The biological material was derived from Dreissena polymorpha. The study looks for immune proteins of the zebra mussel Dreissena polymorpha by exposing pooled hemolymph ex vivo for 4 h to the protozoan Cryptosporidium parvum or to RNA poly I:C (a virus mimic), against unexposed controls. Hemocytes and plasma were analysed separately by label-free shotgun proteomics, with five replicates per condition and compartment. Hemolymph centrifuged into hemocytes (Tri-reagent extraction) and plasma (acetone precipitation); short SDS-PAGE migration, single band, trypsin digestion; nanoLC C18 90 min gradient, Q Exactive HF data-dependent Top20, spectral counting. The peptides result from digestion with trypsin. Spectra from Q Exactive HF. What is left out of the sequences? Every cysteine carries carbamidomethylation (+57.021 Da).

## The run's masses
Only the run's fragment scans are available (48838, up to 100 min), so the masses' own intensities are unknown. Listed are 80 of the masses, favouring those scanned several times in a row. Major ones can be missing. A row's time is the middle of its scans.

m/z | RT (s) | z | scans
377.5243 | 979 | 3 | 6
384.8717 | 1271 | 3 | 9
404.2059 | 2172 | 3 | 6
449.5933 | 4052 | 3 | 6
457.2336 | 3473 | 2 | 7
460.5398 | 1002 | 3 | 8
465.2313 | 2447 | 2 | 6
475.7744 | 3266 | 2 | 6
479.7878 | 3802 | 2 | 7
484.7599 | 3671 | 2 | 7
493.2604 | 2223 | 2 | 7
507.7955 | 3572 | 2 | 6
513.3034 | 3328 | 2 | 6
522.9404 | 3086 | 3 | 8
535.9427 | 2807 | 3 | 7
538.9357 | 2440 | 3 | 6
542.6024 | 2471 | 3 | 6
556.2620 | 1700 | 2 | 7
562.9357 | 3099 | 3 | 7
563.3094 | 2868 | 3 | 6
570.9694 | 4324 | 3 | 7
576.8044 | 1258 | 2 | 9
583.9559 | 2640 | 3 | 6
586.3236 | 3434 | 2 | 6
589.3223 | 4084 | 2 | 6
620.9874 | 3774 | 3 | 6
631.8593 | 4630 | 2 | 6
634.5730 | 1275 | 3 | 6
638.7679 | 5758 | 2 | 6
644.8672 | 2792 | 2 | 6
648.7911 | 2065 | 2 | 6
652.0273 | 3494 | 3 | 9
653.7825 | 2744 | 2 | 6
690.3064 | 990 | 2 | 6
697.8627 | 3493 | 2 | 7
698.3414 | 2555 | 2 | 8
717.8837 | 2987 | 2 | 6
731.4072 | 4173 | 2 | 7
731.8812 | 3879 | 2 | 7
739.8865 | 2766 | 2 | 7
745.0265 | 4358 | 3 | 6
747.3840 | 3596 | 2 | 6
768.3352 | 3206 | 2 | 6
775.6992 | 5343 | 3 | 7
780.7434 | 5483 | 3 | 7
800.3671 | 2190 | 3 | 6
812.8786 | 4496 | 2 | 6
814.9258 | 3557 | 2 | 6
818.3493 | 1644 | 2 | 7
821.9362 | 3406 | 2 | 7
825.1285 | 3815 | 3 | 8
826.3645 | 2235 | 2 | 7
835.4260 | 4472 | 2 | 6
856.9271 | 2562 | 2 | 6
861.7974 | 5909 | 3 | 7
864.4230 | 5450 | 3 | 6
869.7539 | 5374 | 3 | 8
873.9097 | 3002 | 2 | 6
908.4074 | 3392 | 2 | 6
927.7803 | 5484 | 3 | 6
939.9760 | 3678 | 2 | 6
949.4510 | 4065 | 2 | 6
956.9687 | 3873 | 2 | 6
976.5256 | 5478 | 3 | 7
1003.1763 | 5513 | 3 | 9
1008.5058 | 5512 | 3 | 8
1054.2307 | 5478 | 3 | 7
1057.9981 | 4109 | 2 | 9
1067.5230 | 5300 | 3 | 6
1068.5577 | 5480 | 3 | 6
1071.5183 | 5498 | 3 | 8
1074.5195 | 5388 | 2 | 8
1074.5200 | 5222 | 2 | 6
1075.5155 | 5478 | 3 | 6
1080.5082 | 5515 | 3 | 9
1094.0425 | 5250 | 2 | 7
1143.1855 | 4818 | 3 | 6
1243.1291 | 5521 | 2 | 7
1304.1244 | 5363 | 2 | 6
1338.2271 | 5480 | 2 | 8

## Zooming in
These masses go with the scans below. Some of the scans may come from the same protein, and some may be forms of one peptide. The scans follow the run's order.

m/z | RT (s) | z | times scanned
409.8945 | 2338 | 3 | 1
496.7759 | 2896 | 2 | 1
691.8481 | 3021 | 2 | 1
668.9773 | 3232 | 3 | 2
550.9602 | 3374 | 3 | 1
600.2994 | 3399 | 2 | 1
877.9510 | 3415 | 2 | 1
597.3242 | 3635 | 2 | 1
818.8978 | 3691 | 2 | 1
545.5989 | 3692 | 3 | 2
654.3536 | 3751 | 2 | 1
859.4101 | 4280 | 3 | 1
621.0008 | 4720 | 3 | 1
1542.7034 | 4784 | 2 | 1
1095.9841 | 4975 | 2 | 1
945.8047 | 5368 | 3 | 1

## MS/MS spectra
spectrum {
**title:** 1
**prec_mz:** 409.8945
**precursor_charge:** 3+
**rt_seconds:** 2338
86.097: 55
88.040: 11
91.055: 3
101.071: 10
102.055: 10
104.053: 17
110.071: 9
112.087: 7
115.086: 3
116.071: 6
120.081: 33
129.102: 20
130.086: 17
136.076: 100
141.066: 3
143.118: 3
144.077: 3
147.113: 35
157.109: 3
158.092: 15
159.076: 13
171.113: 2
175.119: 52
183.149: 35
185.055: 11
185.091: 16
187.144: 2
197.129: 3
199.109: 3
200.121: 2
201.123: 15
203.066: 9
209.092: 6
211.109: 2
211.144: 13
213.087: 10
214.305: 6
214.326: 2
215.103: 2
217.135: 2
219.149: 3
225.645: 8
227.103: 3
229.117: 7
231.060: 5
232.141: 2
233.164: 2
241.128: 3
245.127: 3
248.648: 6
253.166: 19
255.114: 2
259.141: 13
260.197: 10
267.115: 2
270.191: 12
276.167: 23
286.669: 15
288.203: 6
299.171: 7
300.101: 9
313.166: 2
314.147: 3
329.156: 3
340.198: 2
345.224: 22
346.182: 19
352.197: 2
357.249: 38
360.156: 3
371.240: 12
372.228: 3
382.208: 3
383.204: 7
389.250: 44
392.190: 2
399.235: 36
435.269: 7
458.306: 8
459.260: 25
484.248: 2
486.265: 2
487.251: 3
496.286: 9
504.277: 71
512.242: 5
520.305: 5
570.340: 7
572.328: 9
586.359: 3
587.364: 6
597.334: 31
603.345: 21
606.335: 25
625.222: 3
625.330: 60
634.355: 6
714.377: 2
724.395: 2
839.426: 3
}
Ranking: no confident match

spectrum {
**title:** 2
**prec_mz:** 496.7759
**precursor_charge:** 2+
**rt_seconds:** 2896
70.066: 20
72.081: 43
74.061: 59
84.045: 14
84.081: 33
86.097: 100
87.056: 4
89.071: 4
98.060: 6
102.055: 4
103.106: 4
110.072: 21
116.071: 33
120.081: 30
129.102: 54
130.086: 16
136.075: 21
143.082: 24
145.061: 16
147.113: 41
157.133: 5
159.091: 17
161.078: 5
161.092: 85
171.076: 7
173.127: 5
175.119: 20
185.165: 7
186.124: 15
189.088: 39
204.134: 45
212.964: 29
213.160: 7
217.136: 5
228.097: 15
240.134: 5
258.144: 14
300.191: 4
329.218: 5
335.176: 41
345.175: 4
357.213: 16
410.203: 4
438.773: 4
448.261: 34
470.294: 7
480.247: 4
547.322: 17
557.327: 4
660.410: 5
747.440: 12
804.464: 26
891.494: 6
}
Ranking:
1. TSGSLVLMGK (prob. 99%)
Protein: Uncharacterized protein (DPMN_085285, A0A9D3YCG8)
Explained peaks:
  72.081 Imm-V
  74.061 a1
  84.081 Imm-K-NH3
  86.097 Imm-L/I
  129.102 y1-H2O
  130.086 y1-NH3
  145.061 int SG
  147.113 y1
  161.092 a2
  171.076 b2-H2O
  185.165 int LV-CO
  186.124 y2-H2O
  189.088 b2
  204.134 y2
  213.160 int LV
  228.097 b3-H2O
  240.134 int GSL-H2O
  258.144 int GSL
  300.191 int SLV
  335.176 y3
  345.175 int SGSL
  357.213 int GSLV
  448.261 y4
  547.322 y5
  660.410 y6
  747.440 y7
  804.464 y8
  891.494 y9

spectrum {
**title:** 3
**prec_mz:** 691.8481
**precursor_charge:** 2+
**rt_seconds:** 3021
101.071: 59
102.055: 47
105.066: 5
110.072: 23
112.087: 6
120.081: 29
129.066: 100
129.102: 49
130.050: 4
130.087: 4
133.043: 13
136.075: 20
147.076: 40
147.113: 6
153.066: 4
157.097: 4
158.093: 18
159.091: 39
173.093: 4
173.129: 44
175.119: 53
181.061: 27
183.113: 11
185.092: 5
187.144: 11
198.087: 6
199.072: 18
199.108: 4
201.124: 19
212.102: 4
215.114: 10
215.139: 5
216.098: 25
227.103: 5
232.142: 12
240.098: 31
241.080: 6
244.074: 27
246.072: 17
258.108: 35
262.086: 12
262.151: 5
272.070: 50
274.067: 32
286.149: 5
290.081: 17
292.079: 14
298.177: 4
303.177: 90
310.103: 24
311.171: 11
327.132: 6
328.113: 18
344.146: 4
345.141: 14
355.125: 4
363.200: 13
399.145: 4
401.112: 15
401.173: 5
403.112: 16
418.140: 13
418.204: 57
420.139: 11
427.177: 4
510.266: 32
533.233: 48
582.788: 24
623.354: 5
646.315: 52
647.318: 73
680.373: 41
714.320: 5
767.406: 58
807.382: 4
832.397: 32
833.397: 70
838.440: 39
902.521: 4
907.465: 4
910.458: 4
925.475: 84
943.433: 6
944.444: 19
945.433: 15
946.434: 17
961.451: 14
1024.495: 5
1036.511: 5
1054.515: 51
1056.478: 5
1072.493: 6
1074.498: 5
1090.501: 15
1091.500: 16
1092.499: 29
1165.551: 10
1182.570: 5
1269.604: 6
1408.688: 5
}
Ranking:
1. LSQESASGIFTSR (prob. 99%)
Protein: Uncharacterized protein (DPMN_085285, A0A9D3YCG8)
Explained peaks:
  101.071 Imm-Q
  102.055 Imm-E
  112.087 Imm-R-NH3
  120.081 Imm-F
  158.093 y1-NH3
  173.129 a2
  175.119 y1
  183.113 b2-H2O
  198.087 int ASG-H2O
  201.124 b2
  216.098 int ASG
  262.151 y2
  311.171 b3-H2O
  327.132 int SQE-H2O
  345.141 int SQE
  363.200 y3
  510.266 y4
  582.788 y11-H2O^2
  623.354 y5
  680.373 y6
  767.406 y7
  838.440 y8
  907.465 y9-H2O
  925.475 y9
  1036.511 y10-H2O
  1054.515 y10
  1165.551 y11-NH3
  1182.570 y11
  1269.604 y12

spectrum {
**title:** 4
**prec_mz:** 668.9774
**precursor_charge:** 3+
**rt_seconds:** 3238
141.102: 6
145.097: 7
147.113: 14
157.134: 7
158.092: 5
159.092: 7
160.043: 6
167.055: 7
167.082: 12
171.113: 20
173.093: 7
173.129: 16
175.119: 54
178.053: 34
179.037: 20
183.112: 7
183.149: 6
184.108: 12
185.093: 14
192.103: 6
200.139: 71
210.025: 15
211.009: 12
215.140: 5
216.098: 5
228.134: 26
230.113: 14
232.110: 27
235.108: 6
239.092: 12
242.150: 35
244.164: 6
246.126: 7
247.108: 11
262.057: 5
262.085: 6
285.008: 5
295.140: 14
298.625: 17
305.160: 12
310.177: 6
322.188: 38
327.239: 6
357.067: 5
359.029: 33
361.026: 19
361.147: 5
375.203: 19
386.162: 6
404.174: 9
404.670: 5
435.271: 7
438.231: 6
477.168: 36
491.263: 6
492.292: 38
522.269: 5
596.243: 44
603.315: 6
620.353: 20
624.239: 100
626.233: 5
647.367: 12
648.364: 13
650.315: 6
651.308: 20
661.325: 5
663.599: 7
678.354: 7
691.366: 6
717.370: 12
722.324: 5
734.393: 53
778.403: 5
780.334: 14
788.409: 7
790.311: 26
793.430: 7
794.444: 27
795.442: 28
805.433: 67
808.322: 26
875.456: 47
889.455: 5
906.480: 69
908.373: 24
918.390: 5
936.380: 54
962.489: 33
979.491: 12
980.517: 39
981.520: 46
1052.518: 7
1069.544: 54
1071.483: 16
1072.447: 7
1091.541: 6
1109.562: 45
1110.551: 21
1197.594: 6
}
Ranking: unassigned

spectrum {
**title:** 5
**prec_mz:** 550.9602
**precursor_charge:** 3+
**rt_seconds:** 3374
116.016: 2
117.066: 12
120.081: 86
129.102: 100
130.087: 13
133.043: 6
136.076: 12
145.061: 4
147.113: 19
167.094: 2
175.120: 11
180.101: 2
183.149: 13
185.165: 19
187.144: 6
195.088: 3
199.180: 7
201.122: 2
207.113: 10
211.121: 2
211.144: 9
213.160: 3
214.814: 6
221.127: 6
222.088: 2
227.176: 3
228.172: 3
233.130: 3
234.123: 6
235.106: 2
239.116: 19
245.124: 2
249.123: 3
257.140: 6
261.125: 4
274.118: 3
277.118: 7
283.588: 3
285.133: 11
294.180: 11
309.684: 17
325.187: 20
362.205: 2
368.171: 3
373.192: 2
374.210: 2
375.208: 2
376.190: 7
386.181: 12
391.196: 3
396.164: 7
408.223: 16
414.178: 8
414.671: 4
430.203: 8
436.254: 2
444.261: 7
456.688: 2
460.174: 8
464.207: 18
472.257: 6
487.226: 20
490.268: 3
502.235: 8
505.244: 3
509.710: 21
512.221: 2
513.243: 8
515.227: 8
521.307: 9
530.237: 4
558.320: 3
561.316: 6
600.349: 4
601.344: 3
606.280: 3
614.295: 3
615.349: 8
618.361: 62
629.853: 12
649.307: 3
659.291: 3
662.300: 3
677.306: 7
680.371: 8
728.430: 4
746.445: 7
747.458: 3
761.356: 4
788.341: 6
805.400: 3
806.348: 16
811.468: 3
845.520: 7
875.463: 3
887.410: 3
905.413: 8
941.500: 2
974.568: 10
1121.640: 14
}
Ranking:
1. GSFTHFEVKPLNFK (prob. 99%)
Protein: Uncharacterized protein (DPMN_085285, A0A9D3YCG8)
Explained peaks:
  117.066 a2
  120.081 Imm-F
  129.102 y1-H2O
  130.087 y1-NH3
  145.061 b2
  147.113 y1
  183.149 int PL-CO
  207.113 int SF-CO
  211.121 int TH-CO
  211.144 int PL
  221.127 int FT-CO
  228.172 int VK
  235.106 int SF
  239.116 int TH
  249.123 int FT
  257.140 int HF-CO
  274.118 b3-H2O
  277.118 int FE
  285.133 int HF
  294.180 y2
  309.684 y5^2
  325.187 int PLN
  368.171 int FTH-H2O
  386.181 int FTH
  391.196 y3-NH3
  396.164 int HFE-H2O
  408.223 y3
  414.178 int HFE
  472.257 int PLNF
  512.221 b5-H2O
  513.243 int HFEV
  515.227 int THFE
  521.307 y4
  530.237 b5
  561.316 y9^2
  618.361 y5
  629.853 y10^2
  649.307 a6
  659.291 b6-H2O
  677.306 b6
  680.371 y11^2
  746.445 y6
  788.341 b7-H2O
  806.348 b7
  845.520 y7
  887.410 b8-H2O
  905.413 b8
  974.568 y8
  1121.640 y9

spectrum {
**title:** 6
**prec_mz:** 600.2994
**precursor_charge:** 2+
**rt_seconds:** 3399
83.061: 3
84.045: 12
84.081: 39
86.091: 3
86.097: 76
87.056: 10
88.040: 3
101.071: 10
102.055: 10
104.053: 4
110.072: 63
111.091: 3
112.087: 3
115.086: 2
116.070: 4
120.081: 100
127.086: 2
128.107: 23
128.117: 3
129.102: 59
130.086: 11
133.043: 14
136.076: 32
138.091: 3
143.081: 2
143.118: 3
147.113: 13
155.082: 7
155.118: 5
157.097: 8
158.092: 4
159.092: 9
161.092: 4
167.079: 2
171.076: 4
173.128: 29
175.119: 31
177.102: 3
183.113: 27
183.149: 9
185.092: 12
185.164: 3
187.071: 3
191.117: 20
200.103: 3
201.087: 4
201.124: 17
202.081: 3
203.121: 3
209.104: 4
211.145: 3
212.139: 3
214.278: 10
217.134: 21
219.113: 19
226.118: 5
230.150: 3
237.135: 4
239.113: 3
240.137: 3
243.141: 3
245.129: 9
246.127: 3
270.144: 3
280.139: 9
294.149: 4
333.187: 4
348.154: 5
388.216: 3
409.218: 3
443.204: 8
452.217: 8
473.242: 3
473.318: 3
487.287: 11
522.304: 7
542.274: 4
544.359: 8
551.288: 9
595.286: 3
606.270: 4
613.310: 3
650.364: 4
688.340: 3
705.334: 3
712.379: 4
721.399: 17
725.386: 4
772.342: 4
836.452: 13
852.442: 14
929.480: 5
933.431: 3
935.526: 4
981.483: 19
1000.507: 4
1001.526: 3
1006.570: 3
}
Ranking:
1. FAEMAQIYAR (prob. 99%)
Protein: omega-amidase (DPMN_165743, A0A9D4EWP7)
Explained peaks:
  84.045 Imm-E-H2O
  86.097 Imm-L/I
  101.071 Imm-Q
  102.055 Imm-E
  104.053 Imm-M
  112.087 Imm-R-NH3
  120.081 Imm-F
  136.076 Imm-Y
  158.092 y1-NH3
  175.119 y1
  191.117 a2
  219.113 b2
  348.154 b3
  409.218 y3
  522.304 y4
  650.364 y5
  721.399 y6
  852.442 y7
  981.483 y8

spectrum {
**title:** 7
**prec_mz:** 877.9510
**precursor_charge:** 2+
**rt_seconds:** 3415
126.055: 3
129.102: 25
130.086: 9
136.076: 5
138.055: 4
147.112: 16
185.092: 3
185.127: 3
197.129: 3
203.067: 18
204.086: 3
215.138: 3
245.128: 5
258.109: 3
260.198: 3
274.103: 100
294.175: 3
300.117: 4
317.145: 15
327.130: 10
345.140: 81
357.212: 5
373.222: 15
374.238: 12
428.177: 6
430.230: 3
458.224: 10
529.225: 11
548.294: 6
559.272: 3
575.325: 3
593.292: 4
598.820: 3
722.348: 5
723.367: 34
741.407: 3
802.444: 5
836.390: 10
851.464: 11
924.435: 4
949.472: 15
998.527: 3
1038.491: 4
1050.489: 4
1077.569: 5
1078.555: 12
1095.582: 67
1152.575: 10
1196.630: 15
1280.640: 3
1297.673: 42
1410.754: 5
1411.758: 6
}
Ranking:
1. SDAAITTPFKGYENLK (prob. 99%)
Protein: Uncharacterized protein (DPMN_085285, A0A9D3YCG8)
Explained peaks:
  129.102 y1-H2O
  130.086 y1-NH3
  136.076 Imm-Y
  147.112 y1
  185.127 int AI
  197.129 int IT-H2O
  203.067 b2
  215.138 int IT
  245.128 int PF
  258.109 int DAA
  260.198 y2
  274.103 b3
  317.145 a4
  327.130 b4-H2O
  345.140 b4
  357.212 y3-NH3
  373.222 int PFK
  374.238 y3
  430.230 a5
  458.224 b5
  548.294 y9^2
  559.272 b6
  598.820 y10^2
  722.348 int PFKGYE
  723.367 y6
  741.407 y13^2
  851.464 y7
  998.527 y8
  1077.569 y9-H2O
  1078.555 y9-NH3
  1095.582 y9
  1196.630 y10
  1280.640 y11-NH3
  1297.673 y11
  1410.754 y12
  1411.758 y12 M+1

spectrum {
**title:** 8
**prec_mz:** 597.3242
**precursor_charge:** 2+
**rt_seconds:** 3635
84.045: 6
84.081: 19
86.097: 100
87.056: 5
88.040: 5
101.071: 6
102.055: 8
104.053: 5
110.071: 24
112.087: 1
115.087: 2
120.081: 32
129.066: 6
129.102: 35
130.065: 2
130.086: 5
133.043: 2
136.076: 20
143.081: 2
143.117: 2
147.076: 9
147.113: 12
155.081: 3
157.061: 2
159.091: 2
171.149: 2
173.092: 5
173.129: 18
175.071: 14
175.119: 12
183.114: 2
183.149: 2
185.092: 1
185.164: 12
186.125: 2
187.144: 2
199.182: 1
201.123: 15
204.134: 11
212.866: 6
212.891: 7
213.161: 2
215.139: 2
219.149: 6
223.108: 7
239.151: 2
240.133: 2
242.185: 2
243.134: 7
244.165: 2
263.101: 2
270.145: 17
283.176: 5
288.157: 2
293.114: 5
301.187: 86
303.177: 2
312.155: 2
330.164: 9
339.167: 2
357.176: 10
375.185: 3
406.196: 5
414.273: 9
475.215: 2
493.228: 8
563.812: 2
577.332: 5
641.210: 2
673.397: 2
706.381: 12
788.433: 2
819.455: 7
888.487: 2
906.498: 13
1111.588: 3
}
Ranking:
1. SSLSIEYLPGK (prob. 99%)
Protein: Uncharacterized protein (DPMN_085285, A0A9D3YCG8)
Explained peaks:
  84.045 Imm-E-H2O
  84.081 Imm-K-NH3
  86.097 Imm-L/I
  102.055 Imm-E
  129.102 y1-H2O
  130.086 y1-NH3
  136.076 Imm-Y
  147.076 a2
  147.113 y1
  155.081 int PG
  157.061 b2-H2O
  173.129 int SL-CO
  175.071 b2
  183.114 int SL-H2O
  186.125 y2-H2O
  201.123 int SL
  204.134 y2
  215.139 int IE-CO
  243.134 int IE
  270.145 b3-H2O
  283.176 y3-H2O
  288.157 b3
  293.114 int EY
  301.187 y3
  312.155 int SIE-H2O
  330.164 int SIE
  357.176 b4-H2O
  375.185 b4
  406.196 int IEY
  414.273 y4
  493.228 int SIEY
  577.332 y5
  706.381 y6
  819.455 y7
  888.487 y8-H2O
  906.498 y8

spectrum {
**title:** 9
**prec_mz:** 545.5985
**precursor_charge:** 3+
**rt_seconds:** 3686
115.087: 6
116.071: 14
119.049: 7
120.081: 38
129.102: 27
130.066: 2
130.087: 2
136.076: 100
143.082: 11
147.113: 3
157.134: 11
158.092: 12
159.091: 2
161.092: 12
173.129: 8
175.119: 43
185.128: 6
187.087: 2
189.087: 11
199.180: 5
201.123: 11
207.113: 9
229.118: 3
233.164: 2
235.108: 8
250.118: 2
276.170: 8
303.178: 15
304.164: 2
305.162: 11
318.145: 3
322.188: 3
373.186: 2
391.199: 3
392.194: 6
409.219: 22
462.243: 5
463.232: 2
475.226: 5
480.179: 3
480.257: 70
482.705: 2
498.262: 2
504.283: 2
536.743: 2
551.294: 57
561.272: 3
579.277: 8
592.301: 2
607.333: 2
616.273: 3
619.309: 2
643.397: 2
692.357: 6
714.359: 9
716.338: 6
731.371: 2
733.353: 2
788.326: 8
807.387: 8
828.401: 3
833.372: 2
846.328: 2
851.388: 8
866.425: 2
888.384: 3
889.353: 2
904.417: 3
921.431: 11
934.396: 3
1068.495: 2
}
Ranking:
1. STFKDIDNYAASFR (prob. 99%)
Protein: Uncharacterized protein (DPMN_085285, A0A9D3YCG8)
Explained peaks:
  115.087 int AA-CO
  120.081 Imm-F
  136.076 Imm-Y
  143.082 int AA
  158.092 y1-NH3
  161.092 a2
  175.119 y1
  189.087 b2
  201.123 int DI-CO
  207.113 int YA-CO
  229.118 int DI
  235.108 int YA
  276.170 int FK
  305.162 y2-NH3
  318.145 b3-H2O
  322.188 y2
  391.199 int FKD
  392.194 y3-NH3
  409.219 y3
  462.243 y4-H2O
  463.232 y4-NH3
  480.257 y4
  504.283 int FKDI
  551.294 y5
  561.272 b5-H2O
  579.277 b5
  692.357 b6
  714.359 y6
  807.387 b7
  828.401 y7
  921.431 b8

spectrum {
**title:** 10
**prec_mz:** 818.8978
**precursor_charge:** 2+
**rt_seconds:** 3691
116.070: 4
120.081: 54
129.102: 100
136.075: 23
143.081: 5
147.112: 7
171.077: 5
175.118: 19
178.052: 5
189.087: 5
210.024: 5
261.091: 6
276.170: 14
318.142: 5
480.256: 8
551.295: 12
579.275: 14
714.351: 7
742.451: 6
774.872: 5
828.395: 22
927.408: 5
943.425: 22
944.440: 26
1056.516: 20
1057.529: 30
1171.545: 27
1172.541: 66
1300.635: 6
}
Ranking:
1. STFKDIDNYAASFR selected as M+2 (prob. 99%)
Protein: Uncharacterized protein (DPMN_085285, A0A9D3YCG8)
Explained peaks:
  120.081 Imm-F
  136.075 Imm-Y
  143.081 int AA
  171.077 b2-H2O
  175.118 y1
  189.087 b2
  276.170 int FK
  318.142 b3-H2O
  480.256 y4
  551.295 y5
  579.275 b5
  714.351 y6
  828.395 y7
  943.425 y8
  1056.516 y9
  1171.545 y10
  1172.541 y10 M+1

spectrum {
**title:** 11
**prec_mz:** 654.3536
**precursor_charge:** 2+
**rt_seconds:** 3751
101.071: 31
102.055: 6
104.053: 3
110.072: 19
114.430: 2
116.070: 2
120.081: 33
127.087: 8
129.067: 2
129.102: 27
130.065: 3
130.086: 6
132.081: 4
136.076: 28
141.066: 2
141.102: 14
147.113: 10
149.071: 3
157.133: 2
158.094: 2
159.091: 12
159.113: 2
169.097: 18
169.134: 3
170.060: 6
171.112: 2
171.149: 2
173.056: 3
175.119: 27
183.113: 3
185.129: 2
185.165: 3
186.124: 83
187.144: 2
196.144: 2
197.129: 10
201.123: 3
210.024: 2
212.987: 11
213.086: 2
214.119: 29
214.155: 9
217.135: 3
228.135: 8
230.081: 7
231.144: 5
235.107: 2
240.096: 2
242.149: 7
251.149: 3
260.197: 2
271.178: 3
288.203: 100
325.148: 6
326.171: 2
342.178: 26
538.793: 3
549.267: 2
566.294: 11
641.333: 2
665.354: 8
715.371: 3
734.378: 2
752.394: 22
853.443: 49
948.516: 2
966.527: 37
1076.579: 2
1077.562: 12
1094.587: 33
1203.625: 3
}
Ranking:
1. NVQLTSVYDIR (prob. 99%)
Protein: Uncharacterized protein (DPMN_085285, A0A9D3YCG8)
Explained peaks:
  101.071 Imm-Q
  136.076 Imm-Y
  158.094 y1-NH3
  175.119 y1
  186.124 a2
  214.119 b2
  214.155 int QL-CO
  228.135 int VQ
  242.149 int QL
  271.178 y2-NH3
  288.203 y2
  325.148 b3-NH3
  342.178 b3
  538.793 y9-H2O^2
  549.267 y4-NH3
  566.294 y4
  734.378 y6-H2O
  752.394 y6
  853.443 y7
  948.516 y8-H2O
  966.527 y8
  1076.579 y9-H2O
  1077.562 y9-NH3
  1094.587 y9

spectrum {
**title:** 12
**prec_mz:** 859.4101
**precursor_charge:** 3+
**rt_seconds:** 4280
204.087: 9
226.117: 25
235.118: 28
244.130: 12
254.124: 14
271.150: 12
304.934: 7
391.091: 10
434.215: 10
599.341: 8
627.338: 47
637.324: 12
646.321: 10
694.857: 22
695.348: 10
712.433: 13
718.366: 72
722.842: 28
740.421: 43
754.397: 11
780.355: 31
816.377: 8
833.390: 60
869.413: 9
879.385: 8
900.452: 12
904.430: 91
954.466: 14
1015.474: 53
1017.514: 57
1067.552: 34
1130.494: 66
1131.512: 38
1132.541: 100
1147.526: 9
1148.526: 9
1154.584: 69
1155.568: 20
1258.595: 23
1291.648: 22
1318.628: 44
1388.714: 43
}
Ranking:
1. NRWGIICDDKWDIADANVVCR (prob. 99%)
Protein: SRCR domain-containing protein (DPMN_026700, A0A9D4LT44)
Explained peaks:
  244.130 int DK
  254.124 b2-NH3
  271.150 b2
  391.091 int CDD
  434.215 y3
  599.341 a5
  627.338 b5
  718.366 y6
  722.842 b11^2
  740.421 b6
  780.355 b12^2
  816.377 y7-NH3
  833.390 y7
  900.452 b7
  904.430 y8
  1015.474 b8
  1017.514 y9
  1130.494 b9
  1132.541 y10
  1258.595 b10
  1318.628 y11

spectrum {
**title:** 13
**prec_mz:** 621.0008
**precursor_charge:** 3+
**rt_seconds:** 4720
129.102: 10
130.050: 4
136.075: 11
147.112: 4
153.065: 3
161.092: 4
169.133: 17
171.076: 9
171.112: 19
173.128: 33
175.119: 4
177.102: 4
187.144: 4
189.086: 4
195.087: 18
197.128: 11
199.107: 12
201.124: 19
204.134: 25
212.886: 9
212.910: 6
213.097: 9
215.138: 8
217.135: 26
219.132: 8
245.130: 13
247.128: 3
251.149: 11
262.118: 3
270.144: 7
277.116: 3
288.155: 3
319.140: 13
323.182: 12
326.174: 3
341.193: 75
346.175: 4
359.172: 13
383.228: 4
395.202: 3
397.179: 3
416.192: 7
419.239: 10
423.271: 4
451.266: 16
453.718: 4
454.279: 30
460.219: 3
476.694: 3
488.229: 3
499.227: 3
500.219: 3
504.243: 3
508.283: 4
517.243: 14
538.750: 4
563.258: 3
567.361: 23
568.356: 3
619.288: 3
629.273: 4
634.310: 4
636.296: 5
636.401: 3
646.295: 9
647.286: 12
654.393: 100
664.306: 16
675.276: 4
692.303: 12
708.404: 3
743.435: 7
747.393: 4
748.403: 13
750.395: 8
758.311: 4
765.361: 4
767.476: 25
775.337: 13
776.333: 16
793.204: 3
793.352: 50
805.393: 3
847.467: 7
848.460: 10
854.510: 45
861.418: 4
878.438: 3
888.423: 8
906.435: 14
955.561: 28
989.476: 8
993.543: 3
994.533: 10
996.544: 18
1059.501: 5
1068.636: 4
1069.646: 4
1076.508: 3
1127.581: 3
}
Ranking:
1. TPFNGFELTSISLLHGK (prob. 90%)
2. PTFNGFELTSISLLHGK (prob. 10%)
These differ by one swap of neighbours.
Protein: Uncharacterized protein (DPMN_085285, A0A9D3YCG8)
Explained peaks under the best match:
  129.102 y1-H2O
  147.112 y1
  161.092 int TS-CO
  171.076 int TS-H2O
  171.112 a2
  173.128 int SI-CO
  187.144 int LT-CO
  189.086 int TS
  195.087 int HG
  197.128 int LT-H2O
  199.107 b2
  201.124 int SI
  204.134 y2
  215.138 int LT
  217.135 int PF-CO
  245.130 int PF
  251.149 int LH
  262.118 int FN
  270.144 int SIS-H2O
  277.116 int FE
  288.155 int SIS
  319.140 int FNG
  323.182 y3-H2O
  341.193 y3
  346.175 b3
  359.172 int PFN
  416.192 int PFNG
  419.239 y8-NH3^2
  451.266 int SLLH
  454.279 y4
  460.219 b4
  499.227 b5-H2O
  500.219 b5-NH3
  517.243 b5
  563.258 int PFNGF
  567.361 y5
  646.295 b6-H2O
  647.286 b6-NH3
  654.393 y6
  664.306 b6
  692.303 int PFNGFE
  767.476 y7
  775.337 b7-H2O
  776.333 b7-NH3
  793.352 b7
  854.510 y8
  878.438 a8
  888.423 b8-H2O
  906.435 b8
  955.561 y9
  989.476 b9-H2O
  1068.636 y10
  1069.646 y10 M+1
  1076.508 b10-H2O

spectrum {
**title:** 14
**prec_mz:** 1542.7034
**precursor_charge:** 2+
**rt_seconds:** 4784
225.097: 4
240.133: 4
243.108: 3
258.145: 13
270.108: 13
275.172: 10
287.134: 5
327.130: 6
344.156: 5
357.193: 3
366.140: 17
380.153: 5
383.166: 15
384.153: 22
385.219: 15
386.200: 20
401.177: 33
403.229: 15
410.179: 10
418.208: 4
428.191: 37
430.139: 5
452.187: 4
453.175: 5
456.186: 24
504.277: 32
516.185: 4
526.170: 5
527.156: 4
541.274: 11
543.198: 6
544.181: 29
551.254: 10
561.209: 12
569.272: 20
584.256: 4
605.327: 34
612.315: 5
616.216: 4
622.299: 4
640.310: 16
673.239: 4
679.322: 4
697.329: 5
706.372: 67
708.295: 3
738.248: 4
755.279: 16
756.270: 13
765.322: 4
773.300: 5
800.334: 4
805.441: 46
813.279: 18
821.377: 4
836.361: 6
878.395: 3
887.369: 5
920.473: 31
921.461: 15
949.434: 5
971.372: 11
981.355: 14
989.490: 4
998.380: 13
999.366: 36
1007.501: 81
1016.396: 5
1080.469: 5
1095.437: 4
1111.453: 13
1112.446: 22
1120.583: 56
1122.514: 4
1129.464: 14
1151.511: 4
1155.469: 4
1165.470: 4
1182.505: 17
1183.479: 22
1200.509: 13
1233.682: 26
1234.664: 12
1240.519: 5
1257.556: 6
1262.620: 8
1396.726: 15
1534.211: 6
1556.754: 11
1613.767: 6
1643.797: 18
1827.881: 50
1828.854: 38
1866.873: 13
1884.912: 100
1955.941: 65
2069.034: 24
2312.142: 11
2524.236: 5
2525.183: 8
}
Ranking:
1. QNTGCPDGWLAGPSSCYLLSDVTTTQQK (prob. 99%)
Protein: SRCR domain-containing protein (DPMN_026700, A0A9D4LT44)
Explained peaks:
  225.097 b2-H2O
  243.108 b2
  258.145 y2-NH3
  270.108 int PDG
  275.172 y2
  327.130 b3-NH3
  344.156 b3
  357.193 int GWL
  383.166 b4-H2O
  384.153 b4-NH3
  385.219 y3-H2O
  386.200 y3-NH3
  401.177 b4
  403.229 y3
  430.139 int GCPD
  456.186 int PDGW
  504.277 y4
  543.198 b5-H2O
  544.181 b5-NH3
  561.209 b5
  569.272 int PDGWL
  605.327 y5
  640.310 int PDGWLA
  706.372 y6
  755.279 b7-H2O
  756.270 b7-NH3
  773.300 b7
  805.441 y7
  813.279 b8-NH3
  920.473 y8
  989.490 y9-H2O
  998.380 b9-H2O
  999.366 b9-NH3
  1007.501 y9
  1016.396 b9
  1111.453 b10-H2O
  1112.446 b10-NH3
  1120.583 y10
  1129.464 b10
  1182.505 b11-H2O
  1183.479 b11-NH3
  1200.509 b11
  1233.682 y11
  1240.519 b12-NH3
  1257.556 b12
  1262.620 y23^2
  1396.726 y12
  1534.211 precursor-NH3^2
  1556.754 y13
  1643.797 y14
  1827.881 y16
  1866.873 y17-H2O
  1884.912 y17
  1955.941 y18
  2069.034 y19
  2312.142 y21
  2524.236 y23

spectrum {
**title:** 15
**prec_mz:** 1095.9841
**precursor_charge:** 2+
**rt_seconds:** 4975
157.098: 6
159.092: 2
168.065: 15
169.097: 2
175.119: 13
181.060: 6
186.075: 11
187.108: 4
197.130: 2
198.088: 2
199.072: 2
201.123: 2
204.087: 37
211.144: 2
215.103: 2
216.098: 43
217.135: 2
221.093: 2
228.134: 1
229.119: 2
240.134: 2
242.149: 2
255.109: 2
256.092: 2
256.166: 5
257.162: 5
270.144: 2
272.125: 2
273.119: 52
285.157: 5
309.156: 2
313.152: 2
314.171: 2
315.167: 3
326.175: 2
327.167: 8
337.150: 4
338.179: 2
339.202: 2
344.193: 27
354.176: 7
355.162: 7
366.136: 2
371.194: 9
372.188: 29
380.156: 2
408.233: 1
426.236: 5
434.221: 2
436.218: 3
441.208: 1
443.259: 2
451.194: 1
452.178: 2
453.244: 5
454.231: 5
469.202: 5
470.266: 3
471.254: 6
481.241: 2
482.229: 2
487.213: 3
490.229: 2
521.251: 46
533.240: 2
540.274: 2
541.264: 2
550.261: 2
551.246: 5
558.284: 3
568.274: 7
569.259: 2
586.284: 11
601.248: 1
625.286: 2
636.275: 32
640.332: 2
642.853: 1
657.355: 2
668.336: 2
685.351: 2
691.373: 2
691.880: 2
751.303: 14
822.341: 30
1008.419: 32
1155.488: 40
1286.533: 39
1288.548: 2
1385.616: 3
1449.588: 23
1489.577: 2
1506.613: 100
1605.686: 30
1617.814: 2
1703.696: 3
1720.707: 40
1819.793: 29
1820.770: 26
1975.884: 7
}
Ranking:
1. SQGVVDVGYMFWADDSCVR (prob. 99%)
Protein: SRCR domain-containing protein (DPMN_026700, A0A9D4LT44)
Explained peaks:
  157.098 int GV
  159.092 Imm-W
  175.119 y1
  187.108 int VD-CO
  198.088 b2-H2O
  199.072 b2-NH3
  215.103 int VD
  216.098 b2
  221.093 int GY
  255.109 b3-H2O
  256.092 b3-NH3
  256.166 int GVV
  257.162 y2-NH3
  272.125 int DVG
  273.119 b3
  285.157 int QGV
  314.171 int VVD
  344.193 a4
  354.176 b4-H2O
  355.162 b4-NH3
  371.194 int GVVD
  372.188 b4
  434.221 y3
  443.259 a5
  453.244 b5-H2O
  454.231 b5-NH3
  471.254 b5
  521.251 y4
  568.274 b6-H2O
  569.259 b6-NH3
  586.284 b6
  636.275 y5
  657.355 a7
  685.351 b7
  751.303 y6
  822.341 y7
  1008.419 y8
  1155.488 y9
  1286.533 y10
  1449.588 y11
  1489.577 y12-NH3
  1506.613 y12
  1605.686 y13
  1703.696 y14-NH3
  1720.707 y14
  1819.793 y15
  1975.884 y17

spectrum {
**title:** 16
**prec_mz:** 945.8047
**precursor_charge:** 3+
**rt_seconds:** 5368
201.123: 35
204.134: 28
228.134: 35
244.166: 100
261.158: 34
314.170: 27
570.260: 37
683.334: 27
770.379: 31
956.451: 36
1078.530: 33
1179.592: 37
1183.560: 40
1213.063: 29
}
Ranking:
1. VTPLPGTGHSQEFLEVWWSIFM[Oxidation]EK selected as M+1 (prob. 55%)
2. something else (prob. 45%)
Protein: glycogenin glucosyltransferase (DPMN_139756, A0A9D4G6B5), if the peptide is right
Explained peaks:
  201.123 b2
  570.260 y4
  683.334 y5
  770.379 y6
  956.451 y7
  1078.530 y8-CH4SO

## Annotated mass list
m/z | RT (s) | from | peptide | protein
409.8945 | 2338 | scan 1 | unknown | -
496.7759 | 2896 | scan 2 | TSGSLVLMGK | Uncharacterized protein (A0A9D3YCG8)
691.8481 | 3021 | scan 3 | LSQESASGIFTSR | Uncharacterized protein (A0A9D3YCG8)
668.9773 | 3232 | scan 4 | unknown | -
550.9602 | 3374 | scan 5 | GSFTHFEVKPLNFK | Uncharacterized protein (A0A9D3YCG8)
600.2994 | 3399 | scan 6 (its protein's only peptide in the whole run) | FAEMAQIYAR | omega-amidase (A0A9D4EWP7) (rests on one peptide)
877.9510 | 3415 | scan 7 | SDAAITTPFKGYENLK | Uncharacterized protein (A0A9D3YCG8)
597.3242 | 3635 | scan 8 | SSLSIEYLPGK | Uncharacterized protein (A0A9D3YCG8)
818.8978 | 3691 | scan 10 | STFKDIDNYAASFR selected as M+2 | Uncharacterized protein (A0A9D3YCG8)
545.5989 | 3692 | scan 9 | STFKDIDNYAASFR | Uncharacterized protein (A0A9D3YCG8)
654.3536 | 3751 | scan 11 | NVQLTSVYDIR | Uncharacterized protein (A0A9D3YCG8)
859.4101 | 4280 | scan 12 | NRWGIICDDKWDIADANVVCR | SRCR domain-containing protein (A0A9D4LT44)
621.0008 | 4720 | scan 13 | TPFNGFELTSISLLHGK | Uncharacterized protein (A0A9D3YCG8)
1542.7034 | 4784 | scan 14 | QNTGCPDGWLAGPSSCYLLSDVTTTQQK | SRCR domain-containing protein (A0A9D4LT44)
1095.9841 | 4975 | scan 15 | SQGVVDVGYMFWADDSCVR | SRCR domain-containing protein (A0A9D4LT44)
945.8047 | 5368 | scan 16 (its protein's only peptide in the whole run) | VTPLPGTGHSQEFLEVWWSIFM[Oxidation]EK selected as M+1 (uncertain) | glycogenin glucosyltransferase (A0A9D4G6B5), if the peptide is right (rests on one peptide)

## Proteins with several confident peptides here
- Scans 2, 3, 5, 7, 8, 9, 10, 11 and 13: 8 peptides of Uncharacterized protein (DPMN_085285, A0A9D3YCG8). These scans cover residues 8-29, 238-250, 342-355, 381-396, 495-508, 602-618 and 625-634 of its 822 residues.
- Scans 12, 14 and 15: 3 peptides of SRCR domain-containing protein (DPMN_026700, A0A9D4LT44). These scans cover residues 65-85, 149-176 and 309-327 of its 371 residues.